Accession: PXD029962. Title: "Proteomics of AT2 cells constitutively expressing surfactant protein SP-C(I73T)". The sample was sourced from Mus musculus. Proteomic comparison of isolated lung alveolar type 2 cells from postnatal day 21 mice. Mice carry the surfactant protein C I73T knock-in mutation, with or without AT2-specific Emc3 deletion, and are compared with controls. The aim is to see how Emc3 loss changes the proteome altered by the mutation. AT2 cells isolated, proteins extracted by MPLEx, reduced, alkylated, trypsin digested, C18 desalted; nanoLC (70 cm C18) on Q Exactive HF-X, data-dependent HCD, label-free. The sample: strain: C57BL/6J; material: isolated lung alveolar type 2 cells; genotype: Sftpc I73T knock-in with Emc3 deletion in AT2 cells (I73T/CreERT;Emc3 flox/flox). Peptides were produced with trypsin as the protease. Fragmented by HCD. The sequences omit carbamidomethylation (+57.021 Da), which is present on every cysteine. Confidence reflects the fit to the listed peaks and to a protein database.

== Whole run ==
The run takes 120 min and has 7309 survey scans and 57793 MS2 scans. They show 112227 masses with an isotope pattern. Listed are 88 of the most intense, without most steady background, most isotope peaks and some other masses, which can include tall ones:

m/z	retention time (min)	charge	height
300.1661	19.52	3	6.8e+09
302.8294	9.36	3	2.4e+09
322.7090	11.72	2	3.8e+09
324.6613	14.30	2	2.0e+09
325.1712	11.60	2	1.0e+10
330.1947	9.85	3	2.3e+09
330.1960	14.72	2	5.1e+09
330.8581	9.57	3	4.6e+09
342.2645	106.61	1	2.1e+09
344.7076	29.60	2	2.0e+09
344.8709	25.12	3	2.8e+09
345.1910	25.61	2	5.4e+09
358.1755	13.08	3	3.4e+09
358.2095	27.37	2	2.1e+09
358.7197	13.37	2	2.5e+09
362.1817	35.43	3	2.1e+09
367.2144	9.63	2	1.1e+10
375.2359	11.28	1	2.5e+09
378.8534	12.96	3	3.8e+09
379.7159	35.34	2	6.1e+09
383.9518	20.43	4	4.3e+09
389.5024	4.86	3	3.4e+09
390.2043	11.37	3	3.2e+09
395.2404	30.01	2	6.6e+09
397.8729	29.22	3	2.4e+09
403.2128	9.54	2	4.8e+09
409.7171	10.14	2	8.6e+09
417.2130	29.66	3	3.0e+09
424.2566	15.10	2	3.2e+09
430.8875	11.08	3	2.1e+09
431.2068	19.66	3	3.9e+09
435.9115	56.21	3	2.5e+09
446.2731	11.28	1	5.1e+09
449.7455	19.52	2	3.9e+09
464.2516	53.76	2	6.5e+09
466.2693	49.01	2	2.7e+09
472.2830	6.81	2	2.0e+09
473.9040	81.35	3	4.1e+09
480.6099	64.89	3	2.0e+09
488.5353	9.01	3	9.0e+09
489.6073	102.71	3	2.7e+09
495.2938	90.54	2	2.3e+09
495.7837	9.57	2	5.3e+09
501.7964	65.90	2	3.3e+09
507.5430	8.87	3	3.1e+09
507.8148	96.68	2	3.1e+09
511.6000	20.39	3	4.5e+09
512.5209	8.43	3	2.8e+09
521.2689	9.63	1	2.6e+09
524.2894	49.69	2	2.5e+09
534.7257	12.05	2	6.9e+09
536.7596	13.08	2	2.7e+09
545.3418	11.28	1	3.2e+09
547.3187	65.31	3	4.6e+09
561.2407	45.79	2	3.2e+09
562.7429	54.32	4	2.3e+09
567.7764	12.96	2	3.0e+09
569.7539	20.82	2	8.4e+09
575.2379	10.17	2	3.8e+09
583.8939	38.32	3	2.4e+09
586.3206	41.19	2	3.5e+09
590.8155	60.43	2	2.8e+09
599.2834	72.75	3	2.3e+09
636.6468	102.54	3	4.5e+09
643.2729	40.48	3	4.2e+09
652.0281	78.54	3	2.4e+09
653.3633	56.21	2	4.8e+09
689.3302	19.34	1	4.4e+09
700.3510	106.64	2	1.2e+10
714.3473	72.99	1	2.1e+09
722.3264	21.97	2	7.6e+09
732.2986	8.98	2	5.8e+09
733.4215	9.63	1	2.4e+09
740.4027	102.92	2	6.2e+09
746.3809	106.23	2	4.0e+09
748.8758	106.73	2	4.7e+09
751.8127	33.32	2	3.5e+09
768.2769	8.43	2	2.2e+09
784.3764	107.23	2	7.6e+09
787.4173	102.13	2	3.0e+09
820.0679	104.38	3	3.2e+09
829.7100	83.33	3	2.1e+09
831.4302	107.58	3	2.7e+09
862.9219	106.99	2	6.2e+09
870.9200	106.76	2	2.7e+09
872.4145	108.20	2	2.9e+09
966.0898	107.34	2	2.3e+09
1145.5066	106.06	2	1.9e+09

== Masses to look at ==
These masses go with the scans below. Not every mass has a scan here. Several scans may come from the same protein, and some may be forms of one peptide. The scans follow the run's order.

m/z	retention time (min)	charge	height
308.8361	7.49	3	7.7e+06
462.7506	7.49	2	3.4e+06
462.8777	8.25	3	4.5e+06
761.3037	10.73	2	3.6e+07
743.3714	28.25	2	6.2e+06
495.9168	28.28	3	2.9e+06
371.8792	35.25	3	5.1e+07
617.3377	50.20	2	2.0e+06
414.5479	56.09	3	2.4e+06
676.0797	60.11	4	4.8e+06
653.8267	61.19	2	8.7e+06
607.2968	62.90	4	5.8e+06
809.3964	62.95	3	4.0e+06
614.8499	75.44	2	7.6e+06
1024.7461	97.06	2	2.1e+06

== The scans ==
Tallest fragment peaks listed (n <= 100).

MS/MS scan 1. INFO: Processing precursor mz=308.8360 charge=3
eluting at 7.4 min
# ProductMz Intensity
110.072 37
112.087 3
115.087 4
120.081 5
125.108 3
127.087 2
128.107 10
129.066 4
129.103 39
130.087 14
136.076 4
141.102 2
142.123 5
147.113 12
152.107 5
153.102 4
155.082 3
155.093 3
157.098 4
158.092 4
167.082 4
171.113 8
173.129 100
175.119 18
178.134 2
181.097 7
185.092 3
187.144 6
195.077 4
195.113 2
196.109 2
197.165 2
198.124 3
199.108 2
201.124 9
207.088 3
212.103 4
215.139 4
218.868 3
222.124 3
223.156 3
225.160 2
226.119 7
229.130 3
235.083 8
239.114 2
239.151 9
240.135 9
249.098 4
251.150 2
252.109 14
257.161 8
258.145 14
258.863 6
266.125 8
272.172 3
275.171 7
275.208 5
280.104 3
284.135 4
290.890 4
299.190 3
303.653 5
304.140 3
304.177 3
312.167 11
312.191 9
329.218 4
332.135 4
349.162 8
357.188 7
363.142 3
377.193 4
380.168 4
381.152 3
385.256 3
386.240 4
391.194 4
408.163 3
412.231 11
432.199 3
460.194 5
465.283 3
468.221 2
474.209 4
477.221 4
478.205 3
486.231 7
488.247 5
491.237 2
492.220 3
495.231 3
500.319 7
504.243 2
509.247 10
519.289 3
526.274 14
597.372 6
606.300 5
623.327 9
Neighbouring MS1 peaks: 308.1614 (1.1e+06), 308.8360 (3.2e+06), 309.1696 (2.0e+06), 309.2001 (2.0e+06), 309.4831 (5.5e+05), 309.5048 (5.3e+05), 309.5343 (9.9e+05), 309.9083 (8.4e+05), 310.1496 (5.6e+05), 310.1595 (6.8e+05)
Ranked matches: {"SLTPNHQK": "99%"}
Protein: Caveolae-associated protein 2 (Cavin2, Q63918)
Ion assignments:
- 110.072: imm H
- 129.103: y1-H2O
- 130.087: y1-NH3
- 147.113: y1
- 173.129: a2
- 201.124: b2
- 257.161: y2-H2O
- 258.145: y2-NH3
- 275.171: y2
- 303.653: y5-NH3++
- 312.167: y5++
- 312.191: internal LTP
- 349.162: internal PNH
- 380.168: internal NHQ
- 412.231: y3
- 477.221: internal PNHQ
- 509.247: y4-NH3
- 526.274: y4
- 606.300: y5-NH3
- 623.327: y5

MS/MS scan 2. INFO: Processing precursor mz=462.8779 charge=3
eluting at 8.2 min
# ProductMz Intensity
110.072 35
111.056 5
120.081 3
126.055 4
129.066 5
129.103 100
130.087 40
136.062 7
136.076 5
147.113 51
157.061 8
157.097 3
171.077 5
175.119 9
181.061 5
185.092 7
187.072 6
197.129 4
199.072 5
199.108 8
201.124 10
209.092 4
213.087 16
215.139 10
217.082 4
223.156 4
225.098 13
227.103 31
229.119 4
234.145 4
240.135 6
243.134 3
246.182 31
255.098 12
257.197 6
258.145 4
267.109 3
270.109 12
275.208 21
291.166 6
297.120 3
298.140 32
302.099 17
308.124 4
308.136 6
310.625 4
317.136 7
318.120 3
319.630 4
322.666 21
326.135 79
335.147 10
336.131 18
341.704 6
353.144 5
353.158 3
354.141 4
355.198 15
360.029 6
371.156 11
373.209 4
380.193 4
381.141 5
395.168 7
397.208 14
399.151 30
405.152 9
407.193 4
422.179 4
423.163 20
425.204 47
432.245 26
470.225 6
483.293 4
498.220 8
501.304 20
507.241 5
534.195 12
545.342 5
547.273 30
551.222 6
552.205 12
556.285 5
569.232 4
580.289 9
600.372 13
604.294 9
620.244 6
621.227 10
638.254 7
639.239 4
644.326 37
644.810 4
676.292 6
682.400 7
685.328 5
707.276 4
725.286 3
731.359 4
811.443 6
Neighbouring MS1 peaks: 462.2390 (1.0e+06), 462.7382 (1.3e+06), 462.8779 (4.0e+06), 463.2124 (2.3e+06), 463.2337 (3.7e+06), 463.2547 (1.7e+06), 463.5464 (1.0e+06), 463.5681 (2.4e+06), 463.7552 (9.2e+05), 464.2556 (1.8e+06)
Ranked matches: {"QSHSESSPDGEVK": "99%"}
Protein: Serine/arginine repetitive matrix protein 2 (Srrm2, Q8BTI8)
Ion assignments:
- 110.072: imm H
- 129.103: y1-H2O
- 130.087: y1-NH3
- 147.113: y1
- 199.072: b2-NH3
- 246.182: y2
- 270.109: internal PDG
- 302.099: internal DGE
- 319.630: b6-H2O++
- 322.666: y6++
- 335.147: b3-H2O
- 336.131: b3-NH3
- 353.158: b3
- 354.141: internal HSE
- 399.151: internal PDGE
- 422.179: b4-H2O
- 423.163: b4-NH3
- 432.245: y4
- 498.220: internal PDGEV
- 547.273: y5
- 551.222: b5-H2O
- 552.205: b5-NH3
- 569.232: b5
- 638.254: b6-H2O
- 639.239: b6-NH3
- 644.326: y6
- 725.286: b7-H2O
- 731.359: y7

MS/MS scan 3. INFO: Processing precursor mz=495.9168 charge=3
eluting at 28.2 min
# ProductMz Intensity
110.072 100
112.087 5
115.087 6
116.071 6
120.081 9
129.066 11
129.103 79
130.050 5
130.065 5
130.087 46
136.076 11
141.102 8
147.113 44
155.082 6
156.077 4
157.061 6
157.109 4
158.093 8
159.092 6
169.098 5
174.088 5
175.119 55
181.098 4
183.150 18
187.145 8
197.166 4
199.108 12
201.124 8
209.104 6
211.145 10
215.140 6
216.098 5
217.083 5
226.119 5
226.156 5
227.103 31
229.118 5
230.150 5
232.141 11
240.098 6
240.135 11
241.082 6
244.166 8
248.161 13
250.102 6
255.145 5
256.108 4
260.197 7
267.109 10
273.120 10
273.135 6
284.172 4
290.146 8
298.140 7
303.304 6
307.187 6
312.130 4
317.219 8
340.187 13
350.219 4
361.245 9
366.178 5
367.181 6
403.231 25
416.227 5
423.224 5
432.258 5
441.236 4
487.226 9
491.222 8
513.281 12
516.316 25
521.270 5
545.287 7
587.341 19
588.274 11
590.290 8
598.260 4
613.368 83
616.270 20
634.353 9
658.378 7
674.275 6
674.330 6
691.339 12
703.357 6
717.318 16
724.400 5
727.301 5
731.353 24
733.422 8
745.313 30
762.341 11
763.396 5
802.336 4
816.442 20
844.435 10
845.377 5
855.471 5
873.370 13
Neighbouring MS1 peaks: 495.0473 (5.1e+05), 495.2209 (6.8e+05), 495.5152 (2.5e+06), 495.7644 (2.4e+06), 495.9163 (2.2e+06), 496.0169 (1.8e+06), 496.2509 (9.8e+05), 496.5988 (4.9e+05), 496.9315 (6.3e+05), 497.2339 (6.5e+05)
Ranked matches: {"AGSRDEEQPLLDR": "99%"}
Protein: SUN domain-containing protein 1 (Sun1, Q9D666)
Ion assignments:
- 112.087: imm R-NH3
- 129.066: b2
- 157.109: y1-H2O
- 158.093: y1-NH3
- 175.119: y1
- 216.098: b3
- 273.120: y2-NH3
- 290.146: y2
- 307.187: y5++
- 403.231: y3
- 487.226: b5
- 516.316: y4
- 588.274: a6
- 590.290: b11-NH3++
- 598.260: b6-H2O
- 613.368: y5
- 616.270: b6
- 717.318: a7
- 724.400: y6-NH3
- 727.301: b7-H2O
- 745.313: b7
- 845.377: a8
- 873.370: b8

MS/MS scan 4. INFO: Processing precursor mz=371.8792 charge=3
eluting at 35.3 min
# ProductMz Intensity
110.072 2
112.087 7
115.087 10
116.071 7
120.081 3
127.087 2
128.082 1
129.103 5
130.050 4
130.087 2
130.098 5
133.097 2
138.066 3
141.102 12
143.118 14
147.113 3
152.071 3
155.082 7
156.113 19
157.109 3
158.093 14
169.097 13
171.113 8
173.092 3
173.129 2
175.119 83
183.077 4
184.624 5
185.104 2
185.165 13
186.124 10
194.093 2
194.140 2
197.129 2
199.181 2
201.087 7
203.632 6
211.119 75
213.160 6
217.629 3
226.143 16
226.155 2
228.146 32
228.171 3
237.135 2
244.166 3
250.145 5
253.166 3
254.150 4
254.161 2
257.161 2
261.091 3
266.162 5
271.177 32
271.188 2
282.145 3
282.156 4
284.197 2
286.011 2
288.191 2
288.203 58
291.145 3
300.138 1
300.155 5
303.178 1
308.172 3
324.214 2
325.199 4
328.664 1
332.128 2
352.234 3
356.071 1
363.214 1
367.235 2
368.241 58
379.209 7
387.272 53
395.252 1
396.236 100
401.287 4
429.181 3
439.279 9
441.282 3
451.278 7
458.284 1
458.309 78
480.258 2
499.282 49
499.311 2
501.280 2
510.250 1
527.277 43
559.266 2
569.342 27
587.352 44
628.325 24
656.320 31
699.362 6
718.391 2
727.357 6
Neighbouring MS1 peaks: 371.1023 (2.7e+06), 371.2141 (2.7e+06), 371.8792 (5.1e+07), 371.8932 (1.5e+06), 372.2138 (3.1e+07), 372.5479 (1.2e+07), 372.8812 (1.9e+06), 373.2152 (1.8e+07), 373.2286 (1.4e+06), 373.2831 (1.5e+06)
Ranked matches: {"ARPAMEAVIR": "99%"}
Protein: Protein Niban 2 (Niban2, Q8R1F1)
Ion assignments:
- 112.087: imm R-NH3
- 141.102: internal PA-CO
- 143.118: internal AV-CO
- 157.109: y1-H2O
- 158.093: y1-NH3
- 169.097: internal PA
- 171.113: internal AV
- 173.092: internal EA-CO
- 175.119: y1
- 183.077: internal EA-H2O
- 185.165: internal VI-CO
- 194.140: y3++
- 201.087: internal EA
- 211.119: b2-NH3
- 213.160: internal VI
- 228.146: b2
- 254.161: internal RP
- 261.091: internal ME
- 271.177: y2-NH3
- 282.145: internal EAV-H2O
- 284.197: internal AVI
- 288.203: y2
- 300.138: internal PAM
- 300.155: internal EAV
- 308.172: b3-NH3
- 325.199: b3
- 328.664: b6++
- 332.128: internal AME
- 368.241: a4
- 379.209: b4-NH3
- 387.272: y3
- 396.236: b4
- 429.181: internal PAME
- 441.282: y4-NH3
- 458.309: y4
- 499.282: a5
- 510.250: b5-NH3
- 527.277: b5
- 569.342: y5-H2O
- 587.352: y5
- 628.325: a6
- 656.320: b6
- 699.362: a7
- 718.391: y6
- 727.357: b7

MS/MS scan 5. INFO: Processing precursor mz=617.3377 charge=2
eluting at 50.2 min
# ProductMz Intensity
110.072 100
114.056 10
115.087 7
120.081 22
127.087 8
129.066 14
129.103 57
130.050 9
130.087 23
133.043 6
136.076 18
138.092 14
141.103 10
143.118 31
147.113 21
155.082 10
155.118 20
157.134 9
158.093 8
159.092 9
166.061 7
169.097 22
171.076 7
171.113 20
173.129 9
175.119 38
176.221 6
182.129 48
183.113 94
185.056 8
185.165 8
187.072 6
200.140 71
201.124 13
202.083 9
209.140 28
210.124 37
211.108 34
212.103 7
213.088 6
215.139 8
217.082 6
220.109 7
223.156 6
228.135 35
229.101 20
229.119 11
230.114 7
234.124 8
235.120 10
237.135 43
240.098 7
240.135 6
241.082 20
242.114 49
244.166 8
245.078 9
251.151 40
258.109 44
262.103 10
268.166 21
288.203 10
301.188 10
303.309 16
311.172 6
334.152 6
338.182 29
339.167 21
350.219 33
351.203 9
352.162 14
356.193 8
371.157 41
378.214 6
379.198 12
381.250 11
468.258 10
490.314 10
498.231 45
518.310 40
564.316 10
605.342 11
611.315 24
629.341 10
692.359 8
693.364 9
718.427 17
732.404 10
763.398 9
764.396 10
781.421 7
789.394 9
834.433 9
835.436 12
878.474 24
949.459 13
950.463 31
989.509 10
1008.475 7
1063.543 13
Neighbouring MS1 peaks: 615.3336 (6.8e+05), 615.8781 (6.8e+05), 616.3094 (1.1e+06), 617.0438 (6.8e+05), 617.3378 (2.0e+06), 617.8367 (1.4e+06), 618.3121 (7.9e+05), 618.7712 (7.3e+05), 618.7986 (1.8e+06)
Ranked matches: {"QVQPAVLHVDQ": "99%"}
Protein: Caveolae-associated protein 2 (Cavin2, Q63918)
Ion assignments:
- 110.072: imm H
- 129.066: y1-H2O
- 130.050: y1-NH3
- 200.140: a2
- 210.124: b2-H2O
- 211.108: b2-NH3
- 228.135: b2
- 245.078: y2-NH3
- 262.103: y2
- 268.166: internal PAV
- 338.182: b3-H2O
- 339.167: b3-NH3
- 350.219: internal VLH
- 352.162: internal HVD
- 356.193: b3
- 381.250: internal PAVL
- 498.231: y4
- 518.310: internal PAVLH
- 605.342: b6-H2O
- 611.315: y5
- 693.364: y6-NH3
- 718.427: b7-H2O
- 764.396: y7-NH3
- 781.421: y7
- 878.474: y8
- 989.509: y9-NH3

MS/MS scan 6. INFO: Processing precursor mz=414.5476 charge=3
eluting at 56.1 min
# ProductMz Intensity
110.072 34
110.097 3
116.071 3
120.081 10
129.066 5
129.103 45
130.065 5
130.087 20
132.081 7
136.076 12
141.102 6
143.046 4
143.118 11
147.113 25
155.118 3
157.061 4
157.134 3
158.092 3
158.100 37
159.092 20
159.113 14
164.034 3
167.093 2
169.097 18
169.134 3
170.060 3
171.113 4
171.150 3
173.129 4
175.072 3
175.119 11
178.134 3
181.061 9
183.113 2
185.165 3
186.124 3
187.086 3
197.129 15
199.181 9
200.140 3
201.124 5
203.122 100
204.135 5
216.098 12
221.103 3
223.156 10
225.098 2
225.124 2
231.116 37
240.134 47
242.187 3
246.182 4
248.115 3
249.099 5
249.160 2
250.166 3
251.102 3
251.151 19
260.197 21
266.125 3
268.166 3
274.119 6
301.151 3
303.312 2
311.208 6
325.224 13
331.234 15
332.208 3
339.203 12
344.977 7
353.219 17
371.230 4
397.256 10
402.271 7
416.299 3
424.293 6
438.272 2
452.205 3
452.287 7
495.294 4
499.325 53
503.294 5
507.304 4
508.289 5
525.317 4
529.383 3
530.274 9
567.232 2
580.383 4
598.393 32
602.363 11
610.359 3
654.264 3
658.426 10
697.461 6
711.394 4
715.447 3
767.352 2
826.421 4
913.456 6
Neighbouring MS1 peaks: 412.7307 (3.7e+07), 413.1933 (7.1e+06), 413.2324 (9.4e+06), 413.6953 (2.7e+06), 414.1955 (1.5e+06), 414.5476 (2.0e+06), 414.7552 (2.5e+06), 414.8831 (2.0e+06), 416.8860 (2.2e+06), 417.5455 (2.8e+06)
Ranked matches: {"SQLSDWQHLK": "99%"}
Protein: SUN domain-containing protein 1 (Sun1, Q9D666)
Ion assignments:
- 110.072: imm H
- 129.103: y1-H2O
- 130.087: y1-NH3
- 147.113: y1
- 159.092: imm W
- 216.098: b2
- 242.187: y2-H2O
- 260.197: y2
- 397.256: y3
- 507.304: y4-H2O
- 508.289: y4-NH3
- 525.317: y4
- 711.394: y5
- 826.421: y6
- 913.456: y7
Likely interfering peptide: MVVPAALK, 2+, precursor 414.76. Ions: b2 231.116, y3 331.234, y4 402.271, y5 499.325, y6 598.393, y7 697.461

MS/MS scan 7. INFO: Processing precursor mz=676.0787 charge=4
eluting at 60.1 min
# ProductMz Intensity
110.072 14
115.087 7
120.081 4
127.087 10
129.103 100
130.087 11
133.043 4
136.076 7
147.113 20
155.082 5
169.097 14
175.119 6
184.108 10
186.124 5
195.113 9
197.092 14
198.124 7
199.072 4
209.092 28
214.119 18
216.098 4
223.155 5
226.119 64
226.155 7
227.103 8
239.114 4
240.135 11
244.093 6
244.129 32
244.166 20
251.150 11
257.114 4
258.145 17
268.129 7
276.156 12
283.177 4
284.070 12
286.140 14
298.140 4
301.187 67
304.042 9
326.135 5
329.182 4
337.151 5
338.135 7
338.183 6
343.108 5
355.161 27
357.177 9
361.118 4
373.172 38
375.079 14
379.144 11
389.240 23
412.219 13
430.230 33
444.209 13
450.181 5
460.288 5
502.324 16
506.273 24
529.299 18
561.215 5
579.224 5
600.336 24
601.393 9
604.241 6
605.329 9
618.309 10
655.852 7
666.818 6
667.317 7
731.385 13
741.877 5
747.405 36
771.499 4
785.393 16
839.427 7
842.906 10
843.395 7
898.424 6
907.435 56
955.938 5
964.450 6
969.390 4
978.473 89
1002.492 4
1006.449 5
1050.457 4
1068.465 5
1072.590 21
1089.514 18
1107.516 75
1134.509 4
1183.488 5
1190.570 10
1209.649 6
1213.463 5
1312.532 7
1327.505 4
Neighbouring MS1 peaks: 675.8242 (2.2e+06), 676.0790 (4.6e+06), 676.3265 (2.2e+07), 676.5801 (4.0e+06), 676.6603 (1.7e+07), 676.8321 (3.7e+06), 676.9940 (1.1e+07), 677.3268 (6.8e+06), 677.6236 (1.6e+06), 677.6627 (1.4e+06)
Ranked matches: {"HLSPAPQLGPSSDSHTSYYSESVVR": "90%"}
Protein: SUN domain-containing protein 2 (Sun2, Q8BJS4)
Ion assignments:
- 110.072: imm H
- 136.076: imm Y
- 175.119: y1
- 223.155: a2
- 251.150: b2
- 338.183: b3
- 460.288: y4
- 506.273: b5
- 731.385: b7
- 839.427: y7
- 1002.492: y8
- 1089.514: y9
- 1190.570: y10

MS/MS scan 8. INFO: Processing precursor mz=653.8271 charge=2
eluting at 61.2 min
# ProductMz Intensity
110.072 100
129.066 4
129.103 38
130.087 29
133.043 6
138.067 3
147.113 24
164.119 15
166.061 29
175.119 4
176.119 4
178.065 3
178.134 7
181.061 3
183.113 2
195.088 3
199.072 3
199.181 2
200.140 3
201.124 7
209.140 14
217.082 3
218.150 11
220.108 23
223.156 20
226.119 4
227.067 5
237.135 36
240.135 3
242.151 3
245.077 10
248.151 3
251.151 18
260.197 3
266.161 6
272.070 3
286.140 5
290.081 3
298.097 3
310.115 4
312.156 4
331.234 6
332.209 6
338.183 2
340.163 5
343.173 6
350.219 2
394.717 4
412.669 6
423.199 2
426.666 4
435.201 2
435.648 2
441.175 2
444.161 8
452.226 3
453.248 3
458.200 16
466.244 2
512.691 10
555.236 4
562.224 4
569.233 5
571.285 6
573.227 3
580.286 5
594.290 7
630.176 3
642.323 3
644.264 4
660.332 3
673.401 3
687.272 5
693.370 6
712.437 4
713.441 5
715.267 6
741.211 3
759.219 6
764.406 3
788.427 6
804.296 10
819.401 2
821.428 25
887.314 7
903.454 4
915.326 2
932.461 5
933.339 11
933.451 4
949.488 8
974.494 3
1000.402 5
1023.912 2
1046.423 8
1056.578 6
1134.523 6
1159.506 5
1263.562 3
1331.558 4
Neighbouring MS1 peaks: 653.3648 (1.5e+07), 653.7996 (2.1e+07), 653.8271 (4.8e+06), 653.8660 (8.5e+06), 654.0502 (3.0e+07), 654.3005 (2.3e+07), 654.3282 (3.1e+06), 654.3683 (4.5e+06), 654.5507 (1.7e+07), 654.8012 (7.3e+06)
Ranked matches: {"EDIQGALQNYR": "90%"}
Protein: Epidermal growth factor receptor kinase substrate 8-like protein 1 (Eps8l1, Q8R5F8)
Ion assignments:
- 175.119: y1
- 217.082: a2
- 227.067: b2-H2O
- 245.077: b2
- 338.183: y2
- 435.201: y3-NH3
- 452.226: y3
- 580.286: y4
- 693.370: y5
- 764.406: y6
- 821.428: y7
- 932.461: y8-NH3
- 949.488: y8
Likely interfering peptide: VHKECCHGDLLECADDRADLAK, 4+, precursor 653.80. Ions: y1 147.113, y2 218.150, b2 237.135, y3 331.234, y6 673.401, y7 788.427, y8 903.454, y9 974.494, y10 1134.523, y11 1263.562

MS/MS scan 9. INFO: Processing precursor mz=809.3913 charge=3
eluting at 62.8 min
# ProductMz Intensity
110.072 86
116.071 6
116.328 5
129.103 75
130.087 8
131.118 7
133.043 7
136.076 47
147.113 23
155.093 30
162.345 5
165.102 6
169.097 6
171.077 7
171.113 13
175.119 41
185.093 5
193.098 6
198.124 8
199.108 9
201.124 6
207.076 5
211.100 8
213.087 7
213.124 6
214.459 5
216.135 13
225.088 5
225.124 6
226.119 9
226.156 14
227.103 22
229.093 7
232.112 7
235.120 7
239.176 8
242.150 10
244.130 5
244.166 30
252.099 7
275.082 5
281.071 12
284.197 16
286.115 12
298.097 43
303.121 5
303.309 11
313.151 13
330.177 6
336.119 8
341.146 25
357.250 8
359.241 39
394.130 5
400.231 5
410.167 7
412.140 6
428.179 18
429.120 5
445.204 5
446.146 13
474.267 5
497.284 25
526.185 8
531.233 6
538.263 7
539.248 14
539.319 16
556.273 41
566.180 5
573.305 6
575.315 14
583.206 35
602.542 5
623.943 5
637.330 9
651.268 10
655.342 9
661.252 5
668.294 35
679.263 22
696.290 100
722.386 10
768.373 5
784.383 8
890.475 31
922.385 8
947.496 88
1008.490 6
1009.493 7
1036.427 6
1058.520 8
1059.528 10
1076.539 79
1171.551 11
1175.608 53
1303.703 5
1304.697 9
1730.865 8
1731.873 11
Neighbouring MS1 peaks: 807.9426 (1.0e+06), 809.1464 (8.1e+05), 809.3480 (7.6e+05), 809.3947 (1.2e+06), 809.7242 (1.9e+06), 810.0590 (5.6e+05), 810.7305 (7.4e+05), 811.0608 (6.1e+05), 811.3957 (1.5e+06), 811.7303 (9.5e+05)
Ranked matches: {"HCNNGIPENSKVEGPAFTDAIR": "99%"}
Protein: Protein Niban 2 (Niban2, Q8R1F1)
Ion assignments:
- 110.072: imm H
- 133.043: imm C(cam)
- 169.097: internal PA
- 171.113: internal GI
- 175.119: y1
- 198.124: internal SK-H2O
- 199.108: internal PE-CO
- 216.135: internal SK
- 226.119: internal GPA
- 227.103: internal PE
- 229.093: internal NN
- 275.082: internal CN
- 286.115: internal NNG
- 298.097: b2
- 330.177: internal NSK
- 341.146: internal PEN
- 359.241: y3
- 394.130: b3-H2O
- 412.140: b3
- 428.179: internal PENS
- 446.146: internal CNNG
- 474.267: y4
- 526.185: b4
- 556.273: internal PENSK
- 566.180: b5-NH3
- 575.315: y5
- 583.206: b5
- 655.342: internal PENSKV
- 668.294: a6
- 679.263: b6-NH3
- 696.290: b6
- 722.386: y6
- 890.475: y8
- 922.385: b8
- 947.496: y9
- 1036.427: b9
- 1058.520: y10-H2O
- 1059.528: y10-H2O 13C
- 1076.539: y10
- 1175.608: y11
- 1303.703: y12
- 1730.865: y16
- 1731.873: y16 13C

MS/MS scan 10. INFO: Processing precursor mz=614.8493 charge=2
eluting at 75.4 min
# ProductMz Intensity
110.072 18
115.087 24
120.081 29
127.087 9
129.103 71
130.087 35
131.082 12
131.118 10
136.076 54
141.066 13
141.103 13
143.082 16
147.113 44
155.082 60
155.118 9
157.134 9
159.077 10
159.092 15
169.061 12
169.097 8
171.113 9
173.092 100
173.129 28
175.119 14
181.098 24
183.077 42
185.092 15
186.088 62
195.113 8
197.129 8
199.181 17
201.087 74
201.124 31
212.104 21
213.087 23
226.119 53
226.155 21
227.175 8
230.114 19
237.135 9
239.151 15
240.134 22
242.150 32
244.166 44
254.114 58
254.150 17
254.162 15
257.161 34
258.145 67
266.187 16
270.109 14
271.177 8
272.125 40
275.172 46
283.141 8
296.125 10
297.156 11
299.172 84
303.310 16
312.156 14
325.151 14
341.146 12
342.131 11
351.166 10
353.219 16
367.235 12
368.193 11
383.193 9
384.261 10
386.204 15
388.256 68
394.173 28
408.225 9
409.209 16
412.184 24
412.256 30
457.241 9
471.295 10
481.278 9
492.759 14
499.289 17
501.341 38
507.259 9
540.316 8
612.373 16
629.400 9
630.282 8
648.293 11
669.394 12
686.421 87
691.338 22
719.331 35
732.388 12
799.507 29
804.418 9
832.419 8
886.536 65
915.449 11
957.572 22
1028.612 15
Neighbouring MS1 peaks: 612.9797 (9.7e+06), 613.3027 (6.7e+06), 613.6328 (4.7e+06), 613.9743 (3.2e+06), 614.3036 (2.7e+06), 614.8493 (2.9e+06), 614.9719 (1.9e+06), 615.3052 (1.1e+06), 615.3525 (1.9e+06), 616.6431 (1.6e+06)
Ranked matches: {"EAAASLGQILQK": "99%"}
Protein: SUN domain-containing protein 2 (Sun2, Q8BJS4)
Ion assignments:
- 129.103: y1-H2O
- 130.087: y1-NH3
- 147.113: y1
- 173.092: a2
- 183.077: b2-H2O
- 201.087: b2
- 212.104: internal AAS-H2O
- 230.114: internal AAS
- 254.114: b3-H2O
- 257.161: y2-H2O
- 258.145: y2-NH3
- 272.125: b3
- 275.172: y2
- 299.172: internal LGQ
- 325.151: b4-H2O
- 386.204: internal SLGQ
- 388.256: y3
- 412.184: b5-H2O
- 412.256: internal LGQI
- 501.341: y4
- 612.373: y5-NH3
- 629.400: y5
- 669.394: y6-NH3
- 686.421: y6
- 799.507: y7
- 886.536: y8
- 957.572: y9
- 1028.612: y10

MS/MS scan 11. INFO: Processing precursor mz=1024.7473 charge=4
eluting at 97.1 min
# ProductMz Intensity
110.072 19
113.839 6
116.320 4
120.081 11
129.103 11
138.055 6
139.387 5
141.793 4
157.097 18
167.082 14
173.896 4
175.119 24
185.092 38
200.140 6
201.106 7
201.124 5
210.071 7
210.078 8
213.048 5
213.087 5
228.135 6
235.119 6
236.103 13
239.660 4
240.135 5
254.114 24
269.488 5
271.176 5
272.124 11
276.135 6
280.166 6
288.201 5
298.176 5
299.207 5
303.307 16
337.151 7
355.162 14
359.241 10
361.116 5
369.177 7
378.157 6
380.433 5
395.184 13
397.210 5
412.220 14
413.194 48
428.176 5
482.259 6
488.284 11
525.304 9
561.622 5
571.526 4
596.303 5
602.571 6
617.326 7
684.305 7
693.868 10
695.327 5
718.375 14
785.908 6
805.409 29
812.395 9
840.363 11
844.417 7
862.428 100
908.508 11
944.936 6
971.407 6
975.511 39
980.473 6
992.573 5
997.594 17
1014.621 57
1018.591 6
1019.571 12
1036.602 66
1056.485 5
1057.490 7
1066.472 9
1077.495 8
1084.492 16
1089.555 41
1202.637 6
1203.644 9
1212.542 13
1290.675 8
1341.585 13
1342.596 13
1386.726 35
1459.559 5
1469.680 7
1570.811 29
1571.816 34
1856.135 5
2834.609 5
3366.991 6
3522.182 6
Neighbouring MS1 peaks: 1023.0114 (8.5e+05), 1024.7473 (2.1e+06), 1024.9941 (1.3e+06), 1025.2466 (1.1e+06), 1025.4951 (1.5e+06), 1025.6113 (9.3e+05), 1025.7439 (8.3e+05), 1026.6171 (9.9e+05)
Ranked matches: {"FQHPNTDMLQEKPSSPSPMPSSTPSPSLNLGSTEEAIR at M+1": "99%"}
Protein: Caveolae-associated protein 2 (Cavin2, Q63918)
Ion assignments:
- 110.072: imm H
- 120.081: imm F
- 157.097: internal PS-CO
- 167.082: internal PS-H2O
- 175.119: y1
- 185.092: internal PS
- 200.140: internal LN-CO
- 201.124: internal SL
- 228.135: internal LN
- 235.119: internal HP
- 254.114: internal PSS-H2O
- 271.176: y2-NH3
- 272.124: internal PSS
- 276.135: b2
- 280.166: internal PSL-H2O
- 288.201: y2
- 298.176: internal PSL
- 359.241: y3
- 369.177: internal PSSP
- 395.184: b3-H2O
- 412.220: internal PSLN
- 413.194: b3
- 428.176: internal PNTD
- 482.259: internal PSPSL
- 488.284: y4
- 525.304: internal PSLNL
- 596.303: internal PSPSLN
- 617.326: y5
- 693.868: y13++
- 718.375: y6
- 785.908: y15++
- 805.409: y7
- 840.363: b7
- 844.417: y8-H2O
- 862.428: y8
- 971.407: b8
- 975.511: y9
- 1066.472: b9-H2O
- 1084.492: b9
- 1089.555: y10
- 1202.637: y11
- 1203.644: y11 13C
- 1212.542: b10
- 1341.585: b11
- 1342.596: b11 13C
- 1386.726: y13
- 1469.680: b12
- 1570.811: y15
- 1571.816: y15 13C

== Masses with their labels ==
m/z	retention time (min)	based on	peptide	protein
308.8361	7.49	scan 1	SLTPNHQK	Cavin2
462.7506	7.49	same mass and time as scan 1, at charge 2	SLTPNHQK	Cavin2
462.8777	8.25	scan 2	QSHSESSPDGEVK	Srrm2
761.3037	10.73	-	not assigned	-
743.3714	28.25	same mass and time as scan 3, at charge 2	AGSRDEEQPLLDR	Sun1
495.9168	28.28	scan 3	AGSRDEEQPLLDR	Sun1
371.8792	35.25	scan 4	ARPAMEAVIR	Niban2
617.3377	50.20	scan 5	QVQPAVLHVDQ	Cavin2
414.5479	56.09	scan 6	SQLSDWQHLK	Sun1
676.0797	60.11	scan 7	HLSPAPQLGPSSDSHTSYYSESVVR	Sun2
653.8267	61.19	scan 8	EDIQGALQNYR	Eps8l1
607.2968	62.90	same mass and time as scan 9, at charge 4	HCNNGIPENSKVEGPAFTDAIR	Niban2
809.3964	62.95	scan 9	HCNNGIPENSKVEGPAFTDAIR	Niban2
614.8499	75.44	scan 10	EAAASLGQILQK	Sun2
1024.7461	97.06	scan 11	FQHPNTDMLQEKPSSPSPMPSSTPSPSLNLGSTEEAIR at M+1	Cavin2

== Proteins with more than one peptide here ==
- Scans 1, 5 and 11: 3 peptides of Caveolae-associated protein 2 (Cavin2, Q63918). These scans cover residues 11-48, 274-281 and 406-416 of its 418 residues.
- Scans 3 and 6: 2 peptides of SUN domain-containing protein 1 (Sun1, Q9D666). These scans cover residues 598-610 and 623-632 of its 913 residues.
- Scans 4 and 9: 2 peptides of Protein Niban 2 (Niban2, Q8R1F1). These scans cover residues 193-214 and 297-306 of its 749 residues.
- Scans 7 and 10: 2 peptides of SUN domain-containing protein 2 (Sun2, Q8BJS4). These scans cover residues 53-77 and 520-531 of its 731 residues.